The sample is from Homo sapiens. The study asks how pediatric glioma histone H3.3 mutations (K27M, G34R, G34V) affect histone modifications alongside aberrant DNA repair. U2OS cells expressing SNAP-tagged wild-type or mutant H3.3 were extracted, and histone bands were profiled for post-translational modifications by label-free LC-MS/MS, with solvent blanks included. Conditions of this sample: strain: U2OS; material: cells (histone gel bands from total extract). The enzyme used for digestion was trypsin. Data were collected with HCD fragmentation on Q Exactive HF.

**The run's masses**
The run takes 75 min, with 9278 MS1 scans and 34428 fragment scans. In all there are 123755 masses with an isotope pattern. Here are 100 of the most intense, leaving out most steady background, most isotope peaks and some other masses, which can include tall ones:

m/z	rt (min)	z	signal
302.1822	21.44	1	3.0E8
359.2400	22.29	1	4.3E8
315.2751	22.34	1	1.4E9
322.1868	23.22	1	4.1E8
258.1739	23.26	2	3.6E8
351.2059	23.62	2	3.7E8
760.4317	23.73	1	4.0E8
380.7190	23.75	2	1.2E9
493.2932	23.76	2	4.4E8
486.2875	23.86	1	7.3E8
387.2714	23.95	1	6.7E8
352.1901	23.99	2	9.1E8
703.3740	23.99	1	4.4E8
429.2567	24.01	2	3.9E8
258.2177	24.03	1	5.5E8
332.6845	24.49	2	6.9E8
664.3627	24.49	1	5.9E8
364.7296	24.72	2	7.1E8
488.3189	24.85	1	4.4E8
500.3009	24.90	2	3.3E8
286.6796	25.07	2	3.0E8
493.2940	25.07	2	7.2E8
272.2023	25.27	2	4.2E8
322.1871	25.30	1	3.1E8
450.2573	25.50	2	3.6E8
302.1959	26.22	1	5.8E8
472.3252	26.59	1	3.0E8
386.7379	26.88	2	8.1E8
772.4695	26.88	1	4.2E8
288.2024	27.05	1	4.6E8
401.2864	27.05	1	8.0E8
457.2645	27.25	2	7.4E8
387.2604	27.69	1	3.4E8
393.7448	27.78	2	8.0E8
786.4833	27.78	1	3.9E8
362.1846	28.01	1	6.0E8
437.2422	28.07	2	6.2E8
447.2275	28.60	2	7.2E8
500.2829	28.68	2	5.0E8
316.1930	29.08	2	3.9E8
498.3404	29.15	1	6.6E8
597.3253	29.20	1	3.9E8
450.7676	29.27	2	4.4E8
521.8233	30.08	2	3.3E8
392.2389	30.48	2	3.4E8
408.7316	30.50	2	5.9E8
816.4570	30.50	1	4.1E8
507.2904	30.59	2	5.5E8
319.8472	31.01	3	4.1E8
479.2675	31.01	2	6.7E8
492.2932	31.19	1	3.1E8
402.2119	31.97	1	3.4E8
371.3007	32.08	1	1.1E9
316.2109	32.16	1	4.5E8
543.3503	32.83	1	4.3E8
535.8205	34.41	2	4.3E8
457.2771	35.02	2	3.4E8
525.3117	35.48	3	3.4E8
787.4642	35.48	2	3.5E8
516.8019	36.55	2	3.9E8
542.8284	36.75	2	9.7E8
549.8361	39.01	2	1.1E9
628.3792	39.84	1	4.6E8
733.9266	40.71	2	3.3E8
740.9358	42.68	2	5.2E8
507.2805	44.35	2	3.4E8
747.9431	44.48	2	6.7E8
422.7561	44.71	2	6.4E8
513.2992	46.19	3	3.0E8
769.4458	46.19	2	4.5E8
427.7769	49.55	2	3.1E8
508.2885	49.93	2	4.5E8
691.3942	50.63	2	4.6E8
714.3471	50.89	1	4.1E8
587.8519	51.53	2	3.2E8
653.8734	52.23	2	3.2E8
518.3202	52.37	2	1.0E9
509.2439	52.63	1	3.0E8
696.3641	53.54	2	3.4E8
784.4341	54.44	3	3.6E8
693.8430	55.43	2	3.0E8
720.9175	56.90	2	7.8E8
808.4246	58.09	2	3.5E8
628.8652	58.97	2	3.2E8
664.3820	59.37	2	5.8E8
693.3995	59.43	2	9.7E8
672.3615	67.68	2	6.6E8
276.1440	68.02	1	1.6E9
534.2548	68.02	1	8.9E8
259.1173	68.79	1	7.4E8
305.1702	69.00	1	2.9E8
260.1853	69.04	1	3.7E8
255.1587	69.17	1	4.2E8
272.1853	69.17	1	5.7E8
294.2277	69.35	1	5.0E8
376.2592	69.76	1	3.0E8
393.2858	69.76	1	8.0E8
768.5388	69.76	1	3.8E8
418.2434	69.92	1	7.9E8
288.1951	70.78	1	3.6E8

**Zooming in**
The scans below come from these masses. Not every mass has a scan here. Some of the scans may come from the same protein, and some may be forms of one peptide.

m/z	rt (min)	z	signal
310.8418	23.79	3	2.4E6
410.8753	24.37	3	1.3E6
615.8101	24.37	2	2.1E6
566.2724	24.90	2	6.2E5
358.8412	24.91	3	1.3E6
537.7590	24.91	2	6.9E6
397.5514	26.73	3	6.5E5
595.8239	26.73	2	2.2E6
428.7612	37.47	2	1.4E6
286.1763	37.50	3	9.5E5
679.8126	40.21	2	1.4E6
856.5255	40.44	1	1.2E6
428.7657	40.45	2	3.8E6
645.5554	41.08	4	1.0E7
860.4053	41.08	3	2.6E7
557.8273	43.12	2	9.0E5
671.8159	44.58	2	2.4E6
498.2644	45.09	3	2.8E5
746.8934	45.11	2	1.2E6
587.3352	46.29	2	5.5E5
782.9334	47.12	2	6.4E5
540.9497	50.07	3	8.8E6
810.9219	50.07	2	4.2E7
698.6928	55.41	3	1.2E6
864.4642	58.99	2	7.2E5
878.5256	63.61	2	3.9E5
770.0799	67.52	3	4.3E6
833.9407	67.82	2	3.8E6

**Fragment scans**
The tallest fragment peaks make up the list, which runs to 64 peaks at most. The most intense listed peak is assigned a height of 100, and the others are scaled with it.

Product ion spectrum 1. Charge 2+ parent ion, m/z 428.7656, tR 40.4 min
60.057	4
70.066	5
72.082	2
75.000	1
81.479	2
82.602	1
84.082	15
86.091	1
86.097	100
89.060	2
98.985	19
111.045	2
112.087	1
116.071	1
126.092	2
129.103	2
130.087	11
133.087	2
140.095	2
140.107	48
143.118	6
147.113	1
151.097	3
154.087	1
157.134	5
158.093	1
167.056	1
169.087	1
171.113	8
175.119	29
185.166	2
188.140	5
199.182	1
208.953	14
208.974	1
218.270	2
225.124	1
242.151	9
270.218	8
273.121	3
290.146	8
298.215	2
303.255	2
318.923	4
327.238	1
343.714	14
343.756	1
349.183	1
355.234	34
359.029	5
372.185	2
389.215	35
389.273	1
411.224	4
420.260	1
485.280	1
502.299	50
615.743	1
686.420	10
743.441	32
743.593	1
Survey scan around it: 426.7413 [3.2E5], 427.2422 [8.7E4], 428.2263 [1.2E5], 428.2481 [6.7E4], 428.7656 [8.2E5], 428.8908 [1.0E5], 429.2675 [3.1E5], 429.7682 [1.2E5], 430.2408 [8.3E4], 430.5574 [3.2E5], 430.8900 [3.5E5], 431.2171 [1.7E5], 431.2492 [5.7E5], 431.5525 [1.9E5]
Candidate: LGK(+56.03)IVDR
Certainty: 90%
From: Reticulocalbin-1 (RCN1, Q15293)
Matched peaks: 72.082 Imm-V; 86.097 Imm-L/I; 112.087 Imm-R-17; 143.118 a2; 158.093 y1-17; 171.113 b2; 175.119 y1; 242.151 GK(+56.03) internal; 270.218 K(+56.03)I-28 internal; 273.121 y2-17; 290.146 y2; 298.215 K(+56.03)I internal; 327.238 a3; 343.714 y5^2+; 355.234 b3; 372.185 y3-17; 389.215 y3; 502.299 y4; 686.420 y5; 743.441 y6

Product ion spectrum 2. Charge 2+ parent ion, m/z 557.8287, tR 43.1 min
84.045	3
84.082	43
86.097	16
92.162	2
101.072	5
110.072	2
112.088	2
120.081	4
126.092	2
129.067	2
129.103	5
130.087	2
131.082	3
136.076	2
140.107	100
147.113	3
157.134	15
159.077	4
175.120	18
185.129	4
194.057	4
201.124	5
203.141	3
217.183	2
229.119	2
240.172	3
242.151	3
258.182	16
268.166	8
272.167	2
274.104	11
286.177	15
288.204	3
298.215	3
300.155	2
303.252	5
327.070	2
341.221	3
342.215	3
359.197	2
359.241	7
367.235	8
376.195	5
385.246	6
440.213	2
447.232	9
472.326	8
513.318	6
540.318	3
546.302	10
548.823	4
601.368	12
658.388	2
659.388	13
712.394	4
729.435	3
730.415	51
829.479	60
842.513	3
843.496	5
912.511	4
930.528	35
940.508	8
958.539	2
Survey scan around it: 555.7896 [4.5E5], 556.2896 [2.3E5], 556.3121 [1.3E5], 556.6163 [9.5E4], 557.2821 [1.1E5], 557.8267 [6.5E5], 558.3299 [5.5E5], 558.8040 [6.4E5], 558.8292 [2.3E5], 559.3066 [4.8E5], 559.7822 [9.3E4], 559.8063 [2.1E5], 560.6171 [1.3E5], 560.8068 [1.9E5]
Candidate: K(+56.03)TVEEIK(+56.03)R
Certainty: 85%
Not ruled out: (+56.03)-KTVEEIK(+56.03)R [5%]
From: Lysophosphatidylcholine acyltransferase 1 (LPCAT1, Q8NF37)
Matched peaks, taking the likeliest candidate: 84.045 Imm-E-18; 86.097 Imm-L/I; 112.088 Imm-R-17; 157.134 a1; 175.120 y1; 201.124 TV internal; 229.119 VE internal; 258.182 a2; 268.166 b2-18; 286.177 b2; 298.215 IK(+56.03) internal; 342.215 y2-17; 359.241 y2; 367.235 b3-18; 385.246 b3; 472.326 y3; 548.823 p-18^2+; 601.368 y4; 730.415 y5; 829.479 y6; 912.511 y7-18; 930.528 y7

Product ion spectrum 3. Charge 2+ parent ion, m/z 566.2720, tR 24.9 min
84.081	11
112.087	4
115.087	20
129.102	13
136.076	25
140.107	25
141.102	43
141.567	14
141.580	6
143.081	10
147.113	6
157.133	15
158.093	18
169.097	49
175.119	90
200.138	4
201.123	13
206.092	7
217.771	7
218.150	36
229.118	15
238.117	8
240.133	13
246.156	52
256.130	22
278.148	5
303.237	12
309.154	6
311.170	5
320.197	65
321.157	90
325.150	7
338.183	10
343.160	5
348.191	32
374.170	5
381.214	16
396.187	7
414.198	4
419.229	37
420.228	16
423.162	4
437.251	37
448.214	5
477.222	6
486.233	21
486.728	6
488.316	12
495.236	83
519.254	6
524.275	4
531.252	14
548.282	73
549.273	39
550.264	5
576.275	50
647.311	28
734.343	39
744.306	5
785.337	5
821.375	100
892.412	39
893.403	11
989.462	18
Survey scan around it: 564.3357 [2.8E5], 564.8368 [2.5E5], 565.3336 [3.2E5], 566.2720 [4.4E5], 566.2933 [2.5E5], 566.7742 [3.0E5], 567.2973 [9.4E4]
Candidate: AAPASSAGASDAR
Certainty: 99%
From: Lysophosphatidylcholine acyltransferase 1 (LPCAT1, Q8NF37)
Matched peaks: 112.087 Imm-R-17; 115.087 a2; 141.102 AP-28 internal; 143.081 b2; 158.093 y1-17; 169.097 AP internal; 175.119 y1; 238.117 PAS-18 internal; 240.133 b3; 246.156 y2; 256.130 PAS internal; 311.170 b4; 343.160 PASS internal; 414.198 PASSA internal; 448.214 y4; 486.233 y11-18^2+; 486.728 y11-17^2+; 495.236 y11^2+; 519.254 y5; 576.275 y6; 647.311 y7; 734.343 y8; 821.375 y9; 892.412 y10; 989.462 y11

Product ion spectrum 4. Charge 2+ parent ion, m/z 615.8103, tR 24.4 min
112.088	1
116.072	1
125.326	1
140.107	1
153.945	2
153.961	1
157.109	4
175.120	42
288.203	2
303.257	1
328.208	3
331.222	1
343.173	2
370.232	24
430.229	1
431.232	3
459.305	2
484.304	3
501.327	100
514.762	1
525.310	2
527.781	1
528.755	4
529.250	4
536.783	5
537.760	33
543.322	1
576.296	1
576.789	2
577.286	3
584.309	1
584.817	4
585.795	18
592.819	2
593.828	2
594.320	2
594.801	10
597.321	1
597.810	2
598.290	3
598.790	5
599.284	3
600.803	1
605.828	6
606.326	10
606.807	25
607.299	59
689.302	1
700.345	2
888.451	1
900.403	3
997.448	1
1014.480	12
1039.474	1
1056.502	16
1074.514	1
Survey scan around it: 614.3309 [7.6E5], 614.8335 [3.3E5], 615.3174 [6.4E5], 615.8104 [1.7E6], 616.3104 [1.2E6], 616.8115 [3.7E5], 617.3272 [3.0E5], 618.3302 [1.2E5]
Candidate: RGESMQPNRR
Certainty: 90%
From: Eukaryotic translation initiation factor 3 subunit G (EIF3G, O75821)
Matched peaks: 112.088 Imm-R-17; 157.109 y1-18; 175.120 y1; 331.222 y2; 343.173 b3; 528.755 b9^2+; 529.250 y9-17^2+; 537.760 y9^2+; 606.807 p-18^2+; 607.299 p-17^2+; 689.302 b6; 888.451 y7; 900.403 b8; 1039.474 b9-17; 1056.502 b9; 1074.514 y9

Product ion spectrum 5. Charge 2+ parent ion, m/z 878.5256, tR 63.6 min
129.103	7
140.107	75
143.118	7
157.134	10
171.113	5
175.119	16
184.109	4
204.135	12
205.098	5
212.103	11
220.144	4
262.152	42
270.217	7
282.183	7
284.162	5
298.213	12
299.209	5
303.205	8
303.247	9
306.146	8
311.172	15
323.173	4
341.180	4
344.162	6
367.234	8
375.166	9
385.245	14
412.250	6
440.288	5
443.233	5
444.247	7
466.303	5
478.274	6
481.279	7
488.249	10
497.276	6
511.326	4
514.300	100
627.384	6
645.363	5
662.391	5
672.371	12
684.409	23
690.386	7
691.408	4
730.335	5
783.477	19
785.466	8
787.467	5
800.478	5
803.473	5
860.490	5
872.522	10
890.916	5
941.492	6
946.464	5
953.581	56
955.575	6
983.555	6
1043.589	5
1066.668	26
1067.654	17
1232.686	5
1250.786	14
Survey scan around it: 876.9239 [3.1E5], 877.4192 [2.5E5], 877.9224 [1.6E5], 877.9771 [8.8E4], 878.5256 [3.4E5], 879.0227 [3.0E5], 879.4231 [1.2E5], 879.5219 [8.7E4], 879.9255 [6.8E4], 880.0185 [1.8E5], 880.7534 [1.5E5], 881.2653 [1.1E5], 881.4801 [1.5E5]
Candidate: FGTSLK(+56.03)IGIVGLPNVGK
Certainty: 90%
From: Obg-like ATPase 1 (OLA1, Q9NTK5)
Matched peaks: 129.103 y1-18; 143.118 IG-28 internal; 171.113 IG internal; 184.109 PN-28 internal; 204.135 y2; 205.098 b2; 212.103 PN internal; 270.217 LK(+56.03)-28 internal; 298.213 LK(+56.03) internal; 303.205 y3; 306.146 b3; 311.172 PNV internal; 367.234 VGLP internal; 375.166 b4-18; 385.245 SLK(+56.03) internal; 488.249 b5-18; 497.276 y5-17; 514.300 y5; 627.384 y6; 662.391 a6; 672.371 b6-18; 684.409 y7; 690.386 b6; 783.477 y8; 785.466 b7-18; 803.473 b7; 860.490 b8; 953.581 y10; 1066.668 y11; 1250.786 y12

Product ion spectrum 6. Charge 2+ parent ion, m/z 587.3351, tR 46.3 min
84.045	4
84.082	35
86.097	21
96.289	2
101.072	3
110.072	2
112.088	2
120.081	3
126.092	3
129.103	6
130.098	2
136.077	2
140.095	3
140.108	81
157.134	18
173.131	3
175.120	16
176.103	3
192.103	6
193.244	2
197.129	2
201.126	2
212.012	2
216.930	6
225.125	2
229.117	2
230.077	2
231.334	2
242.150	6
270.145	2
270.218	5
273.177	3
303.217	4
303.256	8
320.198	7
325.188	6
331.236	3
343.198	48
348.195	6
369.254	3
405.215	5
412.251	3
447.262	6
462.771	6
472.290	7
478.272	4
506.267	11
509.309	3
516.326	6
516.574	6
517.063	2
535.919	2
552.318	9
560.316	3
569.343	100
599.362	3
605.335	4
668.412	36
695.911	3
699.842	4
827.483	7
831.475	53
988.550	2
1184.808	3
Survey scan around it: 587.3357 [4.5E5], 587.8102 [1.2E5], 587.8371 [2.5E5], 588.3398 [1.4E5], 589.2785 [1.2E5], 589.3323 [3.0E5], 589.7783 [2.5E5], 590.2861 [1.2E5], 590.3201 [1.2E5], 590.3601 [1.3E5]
Candidate: TGK(+56.03)YVPPSLR
Certainty: 90%
From: Eukaryotic translation initiation factor 3 subunit G (EIF3G, O75821)
Matched peaks: 86.097 Imm-L/I; 112.088 Imm-R-17; 136.077 Imm-Y; 173.131 SL-28 internal; 175.120 y1; 197.129 VP internal; 201.126 SL internal; 242.150 GK(+56.03) internal; 320.198 K(+56.03)Y-28 internal; 325.188 b3-18; 343.198 b3; 348.195 K(+56.03)Y internal; 405.215 GK(+56.03)Y internal; 447.262 K(+56.03)YV internal; 472.290 y4; 506.267 b4; 552.318 y5-17; 569.343 y5; 605.335 b5; 668.412 y6; 831.475 y7

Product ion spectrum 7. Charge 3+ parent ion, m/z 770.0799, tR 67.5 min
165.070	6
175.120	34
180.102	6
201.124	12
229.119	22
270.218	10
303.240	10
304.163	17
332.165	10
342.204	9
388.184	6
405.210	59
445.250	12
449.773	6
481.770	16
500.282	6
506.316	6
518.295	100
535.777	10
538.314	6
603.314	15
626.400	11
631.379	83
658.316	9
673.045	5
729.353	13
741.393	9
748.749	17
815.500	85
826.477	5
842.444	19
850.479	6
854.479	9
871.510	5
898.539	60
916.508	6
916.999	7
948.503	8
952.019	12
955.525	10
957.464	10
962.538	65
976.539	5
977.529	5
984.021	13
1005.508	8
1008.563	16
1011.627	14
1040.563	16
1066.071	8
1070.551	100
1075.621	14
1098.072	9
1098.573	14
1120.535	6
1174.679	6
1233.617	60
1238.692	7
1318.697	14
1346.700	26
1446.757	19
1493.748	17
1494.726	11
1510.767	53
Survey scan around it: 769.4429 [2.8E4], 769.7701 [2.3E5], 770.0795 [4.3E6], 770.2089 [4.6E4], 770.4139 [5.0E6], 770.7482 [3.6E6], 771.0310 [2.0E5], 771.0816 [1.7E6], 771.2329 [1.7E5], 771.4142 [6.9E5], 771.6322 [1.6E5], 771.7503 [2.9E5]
Candidate: LDLAGRDLTDYLM(+15.99)K(+56.03)ILTER
Certainty: 90%
From: Actin, cytoplasmic 2 (ACTG1, P63261) (or a close relative)
Matched peaks: 175.120 y1; 201.124 a2; 229.119 b2; 304.163 y2; 332.165 M(+15.99)K(+56.03) internal; 342.204 b3; 388.184 y3-17; 405.210 y3; 445.250 LM(+15.99)K(+56.03) internal; 449.773 y7-64^2+; 481.770 y7^2+; 500.282 y4-18; 506.316 y8-64^2+; 518.295 y4; 535.777 b10^2+; 538.314 y8^2+; 631.379 y5; 741.393 b7; 748.749 p-64^3+; 815.500 y6; 826.477 a8; 854.479 b8; 898.539 y7-64; 916.508 y15-64^2+; 948.503 y15^2+; 952.019 y16-64^2+; 955.525 b9; 962.538 y7; 984.021 y16^2+; 1008.563 y17-64^2+; 1011.627 y8-64; 1040.563 y17^2+; 1066.071 y18-64^2+; 1070.551 b10; 1075.621 y8; 1098.072 y18^2+; 1098.573 y18^2+ M+1; 1233.617 b11; 1238.692 y9; 1318.697 a12; 1346.700 b12; 1493.748 b13

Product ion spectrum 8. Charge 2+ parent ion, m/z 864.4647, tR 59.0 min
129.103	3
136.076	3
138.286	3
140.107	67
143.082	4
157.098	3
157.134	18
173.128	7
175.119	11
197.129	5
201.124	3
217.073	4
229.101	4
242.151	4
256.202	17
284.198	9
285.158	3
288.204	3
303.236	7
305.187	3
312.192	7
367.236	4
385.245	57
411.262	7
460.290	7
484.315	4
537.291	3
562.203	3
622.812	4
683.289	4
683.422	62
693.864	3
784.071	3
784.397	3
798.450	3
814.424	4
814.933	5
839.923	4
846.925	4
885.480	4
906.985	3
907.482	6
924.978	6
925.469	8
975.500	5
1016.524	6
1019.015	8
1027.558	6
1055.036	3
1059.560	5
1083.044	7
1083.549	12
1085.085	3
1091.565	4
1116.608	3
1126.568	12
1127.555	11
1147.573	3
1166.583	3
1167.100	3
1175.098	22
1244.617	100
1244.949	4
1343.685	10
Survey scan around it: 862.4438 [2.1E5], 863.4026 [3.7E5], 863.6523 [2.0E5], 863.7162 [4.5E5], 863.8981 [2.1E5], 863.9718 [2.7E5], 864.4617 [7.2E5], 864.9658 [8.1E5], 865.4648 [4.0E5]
Candidate: TVK(+56.03)VPMMSDPQAVLR
Certainty: 90%
From: Pigment epithelium-derived factor (SERPINF1, Q95121, Bos taurus), a common contaminant
Matched peaks: 173.128 a2; 175.119 y1; 197.129 VP internal; 201.124 b2; 229.101 PM internal; 256.202 VK(+56.03)-28 internal; 284.198 VK(+56.03) internal; 288.204 y2; 367.236 b3-18; 385.245 b3; 484.315 b4; 562.203 PMMSD internal; 622.812 y11^2+; 683.422 y6; 798.450 y7; 885.480 y8; 1016.524 y9; 1147.573 y10; 1244.617 y11; 1343.685 y12

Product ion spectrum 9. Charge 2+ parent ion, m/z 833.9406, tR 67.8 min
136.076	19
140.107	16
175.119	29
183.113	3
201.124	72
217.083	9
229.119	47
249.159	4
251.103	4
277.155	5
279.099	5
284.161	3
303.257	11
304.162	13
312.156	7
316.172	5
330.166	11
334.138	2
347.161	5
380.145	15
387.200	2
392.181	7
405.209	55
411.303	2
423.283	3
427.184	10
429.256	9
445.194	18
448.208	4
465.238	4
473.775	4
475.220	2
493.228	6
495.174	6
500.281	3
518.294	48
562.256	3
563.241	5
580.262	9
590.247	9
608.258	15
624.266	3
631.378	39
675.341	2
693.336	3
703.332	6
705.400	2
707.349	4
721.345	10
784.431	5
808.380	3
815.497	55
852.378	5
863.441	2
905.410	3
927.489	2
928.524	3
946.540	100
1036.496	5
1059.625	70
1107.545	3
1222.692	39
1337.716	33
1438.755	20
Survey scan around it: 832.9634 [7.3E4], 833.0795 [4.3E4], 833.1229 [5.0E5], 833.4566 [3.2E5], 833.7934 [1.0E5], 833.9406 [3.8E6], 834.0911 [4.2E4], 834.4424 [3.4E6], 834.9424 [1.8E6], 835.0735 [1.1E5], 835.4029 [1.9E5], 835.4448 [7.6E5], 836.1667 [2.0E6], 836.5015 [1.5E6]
Relative to scan 7, the neutral mass is about 641.35 Da lighter. The peaks in common include that scan's y1, y2, y3, y4, y5 and y6. Moved by the same mass: that scan's b13 to 852.378 (b7 here).
Candidate: DLTDYLMK(+56.03)ILTER
Certainty: 90%
From: Actin, cytoplasmic 2 (ACTG1, P63261) (or a close relative)
Matched peaks: 136.076 Imm-Y; 175.119 y1; 201.124 a2; 217.083 TD internal; 229.119 b2; 249.159 YL-28 internal; 251.103 DY-28 internal; 277.155 YL internal; 279.099 DY internal; 304.162 y2; 312.156 b3-18; 316.172 MK(+56.03) internal; 330.166 b3; 380.145 TDY internal; 387.200 y3-18; 392.181 DYL internal; 405.209 y3; 427.184 b4-18; 429.256 LMK(+56.03) internal; 445.194 b4; 473.775 y7^2+; 493.228 LTDY internal; 500.281 y4-18; 518.294 y4; 580.262 a5; 590.247 b5-18; 608.258 b5; 631.378 y5; 703.332 b6-18; 721.345 b6; 815.497 y6; 852.378 b7; 928.524 y7-18; 946.540 y7; 1036.496 b8; 1059.625 y8; 1222.692 y9; 1337.716 y10; 1438.755 y11

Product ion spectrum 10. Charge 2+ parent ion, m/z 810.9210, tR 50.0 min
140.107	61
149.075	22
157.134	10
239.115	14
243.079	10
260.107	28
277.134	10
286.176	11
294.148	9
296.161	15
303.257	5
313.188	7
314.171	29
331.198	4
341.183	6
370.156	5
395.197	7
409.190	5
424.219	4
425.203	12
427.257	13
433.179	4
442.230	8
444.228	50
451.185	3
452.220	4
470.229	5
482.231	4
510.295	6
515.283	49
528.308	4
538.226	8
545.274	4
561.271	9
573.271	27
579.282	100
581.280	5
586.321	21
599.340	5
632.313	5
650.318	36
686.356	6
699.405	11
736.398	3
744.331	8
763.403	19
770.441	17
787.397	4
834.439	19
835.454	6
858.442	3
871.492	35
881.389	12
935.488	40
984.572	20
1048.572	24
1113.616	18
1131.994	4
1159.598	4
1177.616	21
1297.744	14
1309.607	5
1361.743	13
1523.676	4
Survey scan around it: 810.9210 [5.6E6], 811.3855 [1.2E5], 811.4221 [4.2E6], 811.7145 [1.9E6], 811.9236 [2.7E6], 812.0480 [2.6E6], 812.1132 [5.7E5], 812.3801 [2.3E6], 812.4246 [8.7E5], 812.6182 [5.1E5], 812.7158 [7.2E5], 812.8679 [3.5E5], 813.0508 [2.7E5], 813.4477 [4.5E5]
Candidate: MQK(+56.03)EITALAPSTM(+15.99)K
Certainty: 90%
From: Actin, cytoplasmic 2 (ACTG1, P63261) (or a close relative)
Matched peaks: 243.079 b2-17; 260.107 b2; 286.176 ITA internal; 294.148 y2; 296.161 K(+56.03)E-18 internal; 313.188 QK(+56.03) internal; 314.171 K(+56.03)E internal; 331.198 y3-64; 395.197 y3; 424.219 QK(+56.03)E-18 internal; 427.257 K(+56.03)EI internal; 433.179 PSTM(+15.99) internal; 442.230 QK(+56.03)E internal; 444.228 b3; 482.231 y4; 515.283 y5-64; 528.308 K(+56.03)EIT internal; 545.274 a4; 561.271 y5-18; 573.271 b4; 579.282 y5; 586.321 y6-64; 632.313 y6-18; 650.318 y6; 686.356 b5; 699.405 y7-64; 736.398 y13-18^2+; 763.403 y7; 770.441 y8-64; 787.397 b6; 834.439 y8; 858.442 b7; 871.492 y9-64; 935.488 y9; 984.572 y10-64; 1048.572 y10; 1113.616 y11-64; 1159.598 y11-18; 1177.616 y11; 1297.744 y12-64; 1361.743 y12

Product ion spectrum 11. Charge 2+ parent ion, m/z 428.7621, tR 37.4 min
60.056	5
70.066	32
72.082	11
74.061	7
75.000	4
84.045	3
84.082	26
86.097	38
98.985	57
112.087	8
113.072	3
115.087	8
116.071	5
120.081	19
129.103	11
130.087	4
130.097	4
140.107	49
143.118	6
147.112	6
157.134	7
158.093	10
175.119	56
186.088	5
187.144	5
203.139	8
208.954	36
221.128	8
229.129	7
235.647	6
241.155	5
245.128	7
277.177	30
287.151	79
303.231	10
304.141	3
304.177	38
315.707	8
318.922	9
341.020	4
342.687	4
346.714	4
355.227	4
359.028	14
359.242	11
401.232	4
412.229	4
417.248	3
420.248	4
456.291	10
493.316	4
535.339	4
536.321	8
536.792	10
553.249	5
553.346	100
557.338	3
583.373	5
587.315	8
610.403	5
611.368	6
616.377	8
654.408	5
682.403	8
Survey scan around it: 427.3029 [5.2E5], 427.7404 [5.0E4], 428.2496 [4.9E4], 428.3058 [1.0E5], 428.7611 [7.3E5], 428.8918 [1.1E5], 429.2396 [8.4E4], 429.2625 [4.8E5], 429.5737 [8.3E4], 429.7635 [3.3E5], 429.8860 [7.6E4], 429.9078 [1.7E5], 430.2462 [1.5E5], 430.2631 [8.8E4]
Candidate: FRPPIAR
Certainty: 98%
From: Quinone oxidoreductase-like protein 1 (CRYZL1, O95825)
Matched peaks: 70.066 Imm-P; 86.097 Imm-L/I; 112.087 Imm-R-17; 120.081 Imm-F; 158.093 y1-17; 175.119 y1; 229.129 y2-17; 277.177 y5^2+; 287.151 b2-17; 304.177 b2; 346.714 y6-17^2+; 355.227 y6^2+; 359.242 y3; 401.232 b3; 420.248 p-17^2+; 456.291 y4; 536.321 y5-17; 553.346 y5; 583.373 a5; 611.368 b5; 654.408 a6; 682.403 b6

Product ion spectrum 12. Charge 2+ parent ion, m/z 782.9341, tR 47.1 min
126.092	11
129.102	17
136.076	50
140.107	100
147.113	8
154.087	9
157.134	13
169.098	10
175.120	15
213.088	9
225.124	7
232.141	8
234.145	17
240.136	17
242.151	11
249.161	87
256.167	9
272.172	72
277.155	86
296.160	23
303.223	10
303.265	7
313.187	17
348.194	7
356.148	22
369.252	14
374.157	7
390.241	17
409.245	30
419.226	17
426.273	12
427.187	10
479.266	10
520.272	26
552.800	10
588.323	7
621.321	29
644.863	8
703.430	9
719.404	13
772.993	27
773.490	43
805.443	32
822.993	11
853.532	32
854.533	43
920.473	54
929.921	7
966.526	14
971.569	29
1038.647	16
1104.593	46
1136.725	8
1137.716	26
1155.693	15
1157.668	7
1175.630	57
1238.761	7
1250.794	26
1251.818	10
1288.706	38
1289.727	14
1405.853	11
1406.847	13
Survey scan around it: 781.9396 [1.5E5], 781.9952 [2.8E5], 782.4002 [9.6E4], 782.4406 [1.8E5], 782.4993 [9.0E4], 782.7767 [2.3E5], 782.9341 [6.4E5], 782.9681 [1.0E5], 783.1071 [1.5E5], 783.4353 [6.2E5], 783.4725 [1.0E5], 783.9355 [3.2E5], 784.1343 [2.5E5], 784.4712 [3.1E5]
Candidate: IYLAK(+56.03)DK(+56.03)TTGQSK
Certainty: 90%
From: Eukaryotic translation initiation factor 3 subunit G (EIF3G, O75821)
Matched peaks: 129.102 y1-18; 136.076 Imm-Y; 147.113 y1; 234.145 y2; 249.161 a2; 256.167 AK(+56.03) internal; 277.155 b2; 348.194 YLA internal; 369.252 LAK(+56.03) internal; 390.241 b3; 419.226 y4; 520.272 y5; 552.800 y9^2+; 588.323 y10^2+; 621.321 y6; 644.863 y11^2+; 805.443 y7; 920.473 y8; 1104.593 y9; 1175.630 y10; 1288.706 y11

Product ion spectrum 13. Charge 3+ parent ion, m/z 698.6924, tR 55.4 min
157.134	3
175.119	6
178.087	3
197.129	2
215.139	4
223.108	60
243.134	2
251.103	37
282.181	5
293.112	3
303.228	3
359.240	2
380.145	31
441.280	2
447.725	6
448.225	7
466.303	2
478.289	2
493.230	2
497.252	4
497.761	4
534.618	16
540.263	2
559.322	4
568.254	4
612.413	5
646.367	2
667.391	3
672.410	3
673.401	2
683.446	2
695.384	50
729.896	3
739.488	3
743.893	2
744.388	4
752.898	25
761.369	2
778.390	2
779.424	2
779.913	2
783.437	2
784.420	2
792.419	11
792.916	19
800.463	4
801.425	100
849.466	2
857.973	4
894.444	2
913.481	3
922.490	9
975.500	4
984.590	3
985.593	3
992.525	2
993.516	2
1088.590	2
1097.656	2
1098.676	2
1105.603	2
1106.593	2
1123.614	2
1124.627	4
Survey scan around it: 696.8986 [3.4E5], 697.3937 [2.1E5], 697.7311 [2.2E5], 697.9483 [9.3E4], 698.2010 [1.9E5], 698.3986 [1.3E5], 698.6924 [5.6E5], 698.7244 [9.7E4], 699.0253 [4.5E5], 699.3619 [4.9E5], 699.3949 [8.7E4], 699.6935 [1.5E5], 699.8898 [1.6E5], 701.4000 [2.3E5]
Candidate: SYELPDGQVITIGNERFR
Certainty: 99%
From: Actin, cytoplasmic 2 (ACTG1, P63261) (or a close relative)
Matched peaks: 175.119 y1; 197.129 IT-18 internal; 215.139 IT internal; 223.108 a2; 243.134 EL internal; 251.103 b2; 293.112 YE internal; 380.145 b3; 478.289 y3; 493.230 b4; 695.384 y12^2+; 743.893 y13-18^2+; 744.388 y13-17^2+; 752.898 y13^2+; 761.369 y6-17; 778.390 y6; 792.419 y14-18^2+; 792.916 y14-17^2+; 801.425 y14^2+; 857.973 y15^2+; 913.481 y16-18^2+; 922.490 y16^2+; 975.500 y8-17; 992.525 y8; 1088.590 y9-17; 1105.603 y9

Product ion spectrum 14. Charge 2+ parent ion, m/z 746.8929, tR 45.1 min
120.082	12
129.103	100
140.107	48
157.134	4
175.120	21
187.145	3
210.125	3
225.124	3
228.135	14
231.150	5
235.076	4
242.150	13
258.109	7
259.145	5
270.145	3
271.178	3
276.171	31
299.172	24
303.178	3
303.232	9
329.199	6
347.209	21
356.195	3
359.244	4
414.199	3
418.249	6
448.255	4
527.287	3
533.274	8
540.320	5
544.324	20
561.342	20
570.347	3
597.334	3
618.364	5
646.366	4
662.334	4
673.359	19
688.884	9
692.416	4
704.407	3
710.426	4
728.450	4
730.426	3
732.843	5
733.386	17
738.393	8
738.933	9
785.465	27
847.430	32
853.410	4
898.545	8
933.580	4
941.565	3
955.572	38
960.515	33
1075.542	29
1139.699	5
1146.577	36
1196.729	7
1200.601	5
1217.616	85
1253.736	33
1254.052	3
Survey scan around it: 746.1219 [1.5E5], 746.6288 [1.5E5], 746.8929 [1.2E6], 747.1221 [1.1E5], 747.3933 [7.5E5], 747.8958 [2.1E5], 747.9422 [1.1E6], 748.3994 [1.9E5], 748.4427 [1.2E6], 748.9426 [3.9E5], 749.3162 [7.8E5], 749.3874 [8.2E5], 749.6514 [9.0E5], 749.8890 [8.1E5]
Candidate: FKAADLNGDLTATR
Certainty: 99%
From: Reticulocalbin-1 (RCN1, Q15293)
Matched peaks: 120.082 Imm-F; 175.120 y1; 228.135 LN internal; 258.109 AAD internal; 259.145 b2-17; 271.178 KAA internal; 276.171 b2; 329.199 b3-18; 347.209 b3; 414.199 ADLN internal; 418.249 b4; 448.255 y4; 533.274 b5; 561.342 y5; 673.359 y13^2+; 733.386 y7; 847.430 y8; 960.515 y9; 1075.542 y10; 1146.577 b11; 1200.601 b12-17; 1217.616 b12

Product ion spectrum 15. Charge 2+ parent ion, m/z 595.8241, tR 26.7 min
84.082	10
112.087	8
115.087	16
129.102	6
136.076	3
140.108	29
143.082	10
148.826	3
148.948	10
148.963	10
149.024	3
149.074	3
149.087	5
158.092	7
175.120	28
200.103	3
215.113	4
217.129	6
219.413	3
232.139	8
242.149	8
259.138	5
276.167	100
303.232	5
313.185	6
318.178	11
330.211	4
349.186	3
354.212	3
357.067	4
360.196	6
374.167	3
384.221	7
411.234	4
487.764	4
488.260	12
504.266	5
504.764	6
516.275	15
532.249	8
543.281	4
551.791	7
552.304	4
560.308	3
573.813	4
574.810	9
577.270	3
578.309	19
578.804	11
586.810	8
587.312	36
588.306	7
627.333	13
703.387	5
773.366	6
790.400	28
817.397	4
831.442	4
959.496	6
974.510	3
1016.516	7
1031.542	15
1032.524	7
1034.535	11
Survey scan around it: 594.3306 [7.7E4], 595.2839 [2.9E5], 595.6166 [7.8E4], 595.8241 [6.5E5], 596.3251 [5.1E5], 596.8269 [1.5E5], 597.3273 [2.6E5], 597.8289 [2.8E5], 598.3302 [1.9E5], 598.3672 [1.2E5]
Candidate: AAGK(+56.03)YRQQGR
Certainty: 90%
From: Obg-like ATPase 1 (OLA1, Q9NTK5)
Matched peaks: 112.087 Imm-R-17; 115.087 a2; 136.076 Imm-Y; 143.082 b2; 158.092 y1-17; 175.120 y1; 200.103 b3; 215.113 y2-17; 232.139 y2; 242.149 GK(+56.03) internal; 313.185 AGK(+56.03) internal; 360.196 y3; 384.221 b4; 487.764 y7-17^2+; 488.260 y4; 516.275 y8-17^2+; 551.791 y9-17^2+; 560.308 y9^2+; 586.810 p-18^2+; 587.312 p-17^2+; 627.333 y5-17; 703.387 b6; 790.400 y6-17; 831.442 b7; 959.496 b8; 974.510 y7-17; 1016.516 b9; 1031.542 y8-17

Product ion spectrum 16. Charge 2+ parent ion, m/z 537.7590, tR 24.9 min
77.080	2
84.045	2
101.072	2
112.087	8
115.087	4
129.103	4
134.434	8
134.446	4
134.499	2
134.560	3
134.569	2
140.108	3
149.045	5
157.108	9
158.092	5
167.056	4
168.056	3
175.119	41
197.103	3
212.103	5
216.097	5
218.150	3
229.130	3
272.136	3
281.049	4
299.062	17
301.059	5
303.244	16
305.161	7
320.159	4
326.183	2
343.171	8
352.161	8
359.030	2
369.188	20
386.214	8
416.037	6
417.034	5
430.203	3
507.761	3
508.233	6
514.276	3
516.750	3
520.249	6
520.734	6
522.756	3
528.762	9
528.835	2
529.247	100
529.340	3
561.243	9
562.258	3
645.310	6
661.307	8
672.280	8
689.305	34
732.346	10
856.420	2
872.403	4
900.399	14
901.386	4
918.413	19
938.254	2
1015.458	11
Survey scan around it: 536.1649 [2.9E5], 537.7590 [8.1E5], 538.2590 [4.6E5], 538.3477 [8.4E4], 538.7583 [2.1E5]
Relative to scan 4, this peptide measures about 156.10 Da lighter. Recurring here: that scan's b3, b6, b8 and y1. Shifted by that mass: that scan's y7 to 732.346 (y6 here), y9 to 918.413 (y8 here).
Candidate: RGESMQPNR
Certainty: 99%
From: Eukaryotic translation initiation factor 3 subunit G (EIF3G, O75821)
Matched peaks: 84.045 Imm-E-18; 101.072 Imm-Q; 112.087 Imm-R-17; 157.108 y1-18; 158.092 y1-17; 175.119 y1; 197.103 b2-17; 212.103 PN internal; 272.136 y2-17; 343.171 b3; 369.188 y3-17; 386.214 y3; 430.203 b4; 514.276 y4; 528.762 p-18^2+; 529.247 p-17^2+; 561.243 b5; 645.310 y5; 661.307 a6; 672.280 b6-17; 689.305 b6; 732.346 y6; 872.403 a8; 900.399 b8; 901.386 y8-17; 918.413 y8

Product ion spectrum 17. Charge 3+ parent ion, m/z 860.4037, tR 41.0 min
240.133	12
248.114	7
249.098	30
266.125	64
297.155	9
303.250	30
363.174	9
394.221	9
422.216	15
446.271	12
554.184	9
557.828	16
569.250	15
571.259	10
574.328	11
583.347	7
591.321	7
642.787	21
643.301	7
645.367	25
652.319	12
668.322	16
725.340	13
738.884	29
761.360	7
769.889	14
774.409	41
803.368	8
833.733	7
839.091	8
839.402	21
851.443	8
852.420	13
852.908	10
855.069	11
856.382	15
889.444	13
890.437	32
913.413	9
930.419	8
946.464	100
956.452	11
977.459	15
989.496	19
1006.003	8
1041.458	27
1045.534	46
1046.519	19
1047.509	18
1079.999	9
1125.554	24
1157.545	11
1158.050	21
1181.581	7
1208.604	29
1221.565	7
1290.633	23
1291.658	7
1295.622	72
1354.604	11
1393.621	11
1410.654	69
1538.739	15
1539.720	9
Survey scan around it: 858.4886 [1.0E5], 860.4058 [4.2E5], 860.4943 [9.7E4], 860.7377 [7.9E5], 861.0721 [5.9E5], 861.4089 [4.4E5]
Candidate: HQGVM(+15.99)VGMGQKDSYVGDEAQSK(+56.03)R
Certainty: 90%
From: Actin, cytoplasmic 2 (ACTG1, P63261) (or a close relative)
Matched peaks: 248.114 b2-18; 249.098 b2-17; 266.125 b2; 363.174 b7^2+; 394.221 a4; 422.216 b4; 446.271 y3; 569.250 b5; 574.328 y4; 642.787 b12^2+; 645.367 y5; 668.322 b6; 725.340 b7; 761.360 y13-17^2+; 769.889 y13^2+; 774.409 y6; 856.382 b8; 889.444 y7; 913.413 b9; 946.464 y8; 956.452 y17^2+; 977.459 b10-64; 1041.458 b10; 1045.534 y9; 1157.545 y21^2+; 1158.050 y21^2+ M+1; 1208.604 y10; 1221.565 y22^2+; 1295.622 y11; 1354.604 b13-17; 1393.621 y12-17; 1410.654 y12; 1538.739 y13

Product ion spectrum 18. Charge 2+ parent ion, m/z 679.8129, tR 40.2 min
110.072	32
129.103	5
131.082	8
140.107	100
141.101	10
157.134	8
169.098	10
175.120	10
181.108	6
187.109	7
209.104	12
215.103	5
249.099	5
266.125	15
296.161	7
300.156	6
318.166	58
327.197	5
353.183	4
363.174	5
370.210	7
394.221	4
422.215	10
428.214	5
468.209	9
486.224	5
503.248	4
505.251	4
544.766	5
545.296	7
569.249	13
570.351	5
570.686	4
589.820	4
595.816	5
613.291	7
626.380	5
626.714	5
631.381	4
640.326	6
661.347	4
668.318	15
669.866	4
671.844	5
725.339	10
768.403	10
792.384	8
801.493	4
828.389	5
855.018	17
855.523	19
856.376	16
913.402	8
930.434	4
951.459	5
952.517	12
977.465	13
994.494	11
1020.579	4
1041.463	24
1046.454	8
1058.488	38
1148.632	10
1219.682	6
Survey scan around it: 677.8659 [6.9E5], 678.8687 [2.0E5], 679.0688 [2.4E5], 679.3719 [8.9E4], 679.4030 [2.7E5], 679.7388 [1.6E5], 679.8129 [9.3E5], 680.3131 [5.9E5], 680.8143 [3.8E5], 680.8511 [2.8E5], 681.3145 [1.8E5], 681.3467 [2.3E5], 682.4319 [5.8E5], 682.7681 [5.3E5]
Relative to scan 17, this peptide measures about 1220.58 Da lighter. The peaks in common include that scan's b4, b5, b6, b7, b7^2+, b8, b9 and b10. Shifted by that mass: that scan's y13 to 318.166 (y2 here).
Candidate: HQGVM(+15.99)VGMGQK(+56.03)D
Certainty: 90%
From: Actin, cytoplasmic 2 (ACTG1, P63261) (or a close relative)
Matched peaks: 110.072 Imm-H; 249.099 b2-17; 266.125 b2; 300.156 y2-18; 318.166 y2; 363.174 b7^2+; 370.210 GQK(+56.03) internal; 394.221 a4; 422.215 b4; 428.214 y3-18; 486.224 y4-17; 503.248 y4; 505.251 b5-64; 569.249 b5; 613.291 b11^2+; 640.326 a6; 668.318 b6; 725.339 b7; 792.384 b8-64; 828.389 a8; 856.376 b8; 913.402 b9; 977.465 b10-64; 1041.463 b10

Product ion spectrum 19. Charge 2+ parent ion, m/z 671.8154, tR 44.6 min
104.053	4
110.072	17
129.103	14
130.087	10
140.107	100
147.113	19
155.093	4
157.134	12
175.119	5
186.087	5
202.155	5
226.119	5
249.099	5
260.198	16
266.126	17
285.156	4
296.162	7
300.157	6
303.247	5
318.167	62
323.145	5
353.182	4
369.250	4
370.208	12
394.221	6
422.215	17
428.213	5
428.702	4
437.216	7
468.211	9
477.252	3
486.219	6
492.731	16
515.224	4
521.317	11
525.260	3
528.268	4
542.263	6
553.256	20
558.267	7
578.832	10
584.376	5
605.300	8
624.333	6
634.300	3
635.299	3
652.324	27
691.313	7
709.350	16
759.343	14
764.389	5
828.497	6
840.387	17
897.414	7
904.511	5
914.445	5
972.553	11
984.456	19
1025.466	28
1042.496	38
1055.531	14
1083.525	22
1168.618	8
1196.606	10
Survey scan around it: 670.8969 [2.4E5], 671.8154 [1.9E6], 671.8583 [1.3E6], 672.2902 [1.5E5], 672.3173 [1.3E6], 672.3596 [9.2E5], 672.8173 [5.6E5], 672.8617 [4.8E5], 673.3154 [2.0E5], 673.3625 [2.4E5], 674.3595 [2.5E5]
Compared with scan 18, the neutral mass is about 16.00 Da lighter. Shared peaks include that scan's b2, b4 and y2. Moved by the same mass: scan 18's b5 to 553.256, b6 to 652.324, b7 to 709.350, b8 to 840.387, b9 to 897.414.
Candidate: HQGVMVGMGQK(+56.03)D
Certainty: 90%
From: Actin, cytoplasmic 2 (ACTG1, P63261) (or a close relative)
Matched peaks: 104.053 Imm-M; 110.072 Imm-H; 249.099 b2-17; 266.126 b2; 285.156 QGV internal; 300.157 y2-18; 318.167 y2; 323.145 b3; 370.208 GQK(+56.03) internal; 394.221 a4; 422.215 b4; 428.213 y3-18; 486.219 y4-17; 525.260 a5; 553.256 b5; 605.300 b11^2+; 624.333 a6; 635.299 b6-17; 652.324 b6; 691.313 y6; 709.350 b7; 840.387 b8; 897.414 b9; 1025.466 b10

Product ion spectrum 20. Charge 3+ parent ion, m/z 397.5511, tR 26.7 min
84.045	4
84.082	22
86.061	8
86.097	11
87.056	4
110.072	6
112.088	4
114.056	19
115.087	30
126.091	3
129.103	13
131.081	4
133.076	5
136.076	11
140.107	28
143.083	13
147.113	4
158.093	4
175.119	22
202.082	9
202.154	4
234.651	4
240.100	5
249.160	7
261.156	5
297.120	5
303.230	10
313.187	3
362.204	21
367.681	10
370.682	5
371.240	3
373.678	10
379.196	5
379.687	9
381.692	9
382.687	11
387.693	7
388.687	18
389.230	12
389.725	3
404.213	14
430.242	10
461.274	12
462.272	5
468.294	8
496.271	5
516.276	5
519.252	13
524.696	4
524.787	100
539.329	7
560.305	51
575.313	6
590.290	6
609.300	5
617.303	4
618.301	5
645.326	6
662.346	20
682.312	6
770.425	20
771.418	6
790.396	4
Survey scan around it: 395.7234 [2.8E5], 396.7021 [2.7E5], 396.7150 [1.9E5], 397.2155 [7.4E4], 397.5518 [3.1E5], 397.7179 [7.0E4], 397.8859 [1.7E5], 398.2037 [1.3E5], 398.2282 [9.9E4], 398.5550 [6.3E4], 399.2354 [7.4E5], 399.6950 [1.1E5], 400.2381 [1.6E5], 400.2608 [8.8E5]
Same neutral mass as scan 15, in a different charge state and at about the same time. Shared peaks include that scan's b2, y1 and y9^2+.
Candidate: AAGK(+56.03)YRQQGR
Certainty: 90%
From: Obg-like ATPase 1 (OLA1, Q9NTK5)
Matched peaks: 84.045 Imm-Q-17; 112.088 Imm-R-17; 115.087 a2; 136.076 Imm-Y; 143.083 b2; 158.093 y1-17; 175.119 y1; 313.187 AGK(+56.03) internal; 404.213 y6^2+; 496.271 y7^2+; 516.276 y8-17^2+; 524.787 y8^2+; 560.305 y9^2+; 790.396 y6-17

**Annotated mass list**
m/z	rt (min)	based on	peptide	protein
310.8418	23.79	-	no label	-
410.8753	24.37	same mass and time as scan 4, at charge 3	RGESMQPNRR	EIF3G
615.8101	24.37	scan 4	RGESMQPNRR	EIF3G
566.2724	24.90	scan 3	AAPASSAGASDAR	LPCAT1
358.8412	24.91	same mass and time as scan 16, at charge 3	RGESMQPNR	EIF3G
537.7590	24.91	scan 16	RGESMQPNR	EIF3G
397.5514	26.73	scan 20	AAGK(+56.03)YRQQGR	OLA1
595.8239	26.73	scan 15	AAGK(+56.03)YRQQGR	OLA1
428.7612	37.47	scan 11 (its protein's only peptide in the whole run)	FRPPIAR	CRYZL1 (rests on one peptide)
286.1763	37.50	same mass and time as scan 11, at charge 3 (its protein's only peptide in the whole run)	FRPPIAR	CRYZL1 (rests on one peptide)
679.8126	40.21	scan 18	HQGVM(+15.99)VGMGQK(+56.03)D	ACTG1 (or a close relative)
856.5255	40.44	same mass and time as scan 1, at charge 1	LGK(+56.03)IVDR	RCN1
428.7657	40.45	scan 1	LGK(+56.03)IVDR	RCN1
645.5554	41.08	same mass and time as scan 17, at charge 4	HQGVM(+15.99)VGMGQKDSYVGDEAQSK(+56.03)R	ACTG1 (or a close relative)
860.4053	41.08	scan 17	HQGVM(+15.99)VGMGQKDSYVGDEAQSK(+56.03)R	ACTG1 (or a close relative)
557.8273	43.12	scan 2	K(+56.03)TVEEIK(+56.03)R (site uncertain)	LPCAT1
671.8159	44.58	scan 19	HQGVMVGMGQK(+56.03)D	ACTG1 (or a close relative)
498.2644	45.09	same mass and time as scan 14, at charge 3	FKAADLNGDLTATR	RCN1
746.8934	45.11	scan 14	FKAADLNGDLTATR	RCN1
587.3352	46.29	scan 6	TGK(+56.03)YVPPSLR	EIF3G
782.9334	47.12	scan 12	IYLAK(+56.03)DK(+56.03)TTGQSK	EIF3G
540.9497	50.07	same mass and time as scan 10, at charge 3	MQK(+56.03)EITALAPSTM(+15.99)K	ACTG1 (or a close relative)
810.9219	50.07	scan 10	MQK(+56.03)EITALAPSTM(+15.99)K	ACTG1 (or a close relative)
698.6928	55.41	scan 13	SYELPDGQVITIGNERFR	ACTG1 (or a close relative)
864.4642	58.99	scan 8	TVK(+56.03)VPMMSDPQAVLR	SERPINF1 of Bos taurus, a contaminant
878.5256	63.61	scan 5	FGTSLK(+56.03)IGIVGLPNVGK	OLA1
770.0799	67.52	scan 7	LDLAGRDLTDYLM(+15.99)K(+56.03)ILTER	ACTG1 (or a close relative)
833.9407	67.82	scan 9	DLTDYLMK(+56.03)ILTER	ACTG1 (or a close relative)

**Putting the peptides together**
- Scans 1 and 14: 2 peptides of Reticulocalbin-1 (RCN1, Q15293). These scans cover residues 84-90 and 175-188 of its 331 residues.
- Scans 2 and 3: 2 peptides of Lysophosphatidylcholine acyltransferase 1 (LPCAT1, Q8NF37). These scans cover residues 10-22 and 185-192 of its 534 residues.
- Scans 4, 6, 12 and 16: 4 peptides of Eukaryotic translation initiation factor 3 subunit G (EIF3G, O75821). These scans cover residues 210-219, 225-234 and 268-280 of its 320 residues.
- Scans 5, 15 and 20: 2 peptides of Obg-like ATPase 1 (OLA1, Q9NTK5). These scans cover residues 19-35 and 364-373 of its 396 residues.
- Scans 7, 9, 10, 13, 17, 18 and 19: 6 peptides of Actin, cytoplasmic 2 (ACTG1, P63261). These scans cover residues 40-62, 178-196, 239-256 and 313-326 of its 375 residues. Each could also come from a close relative.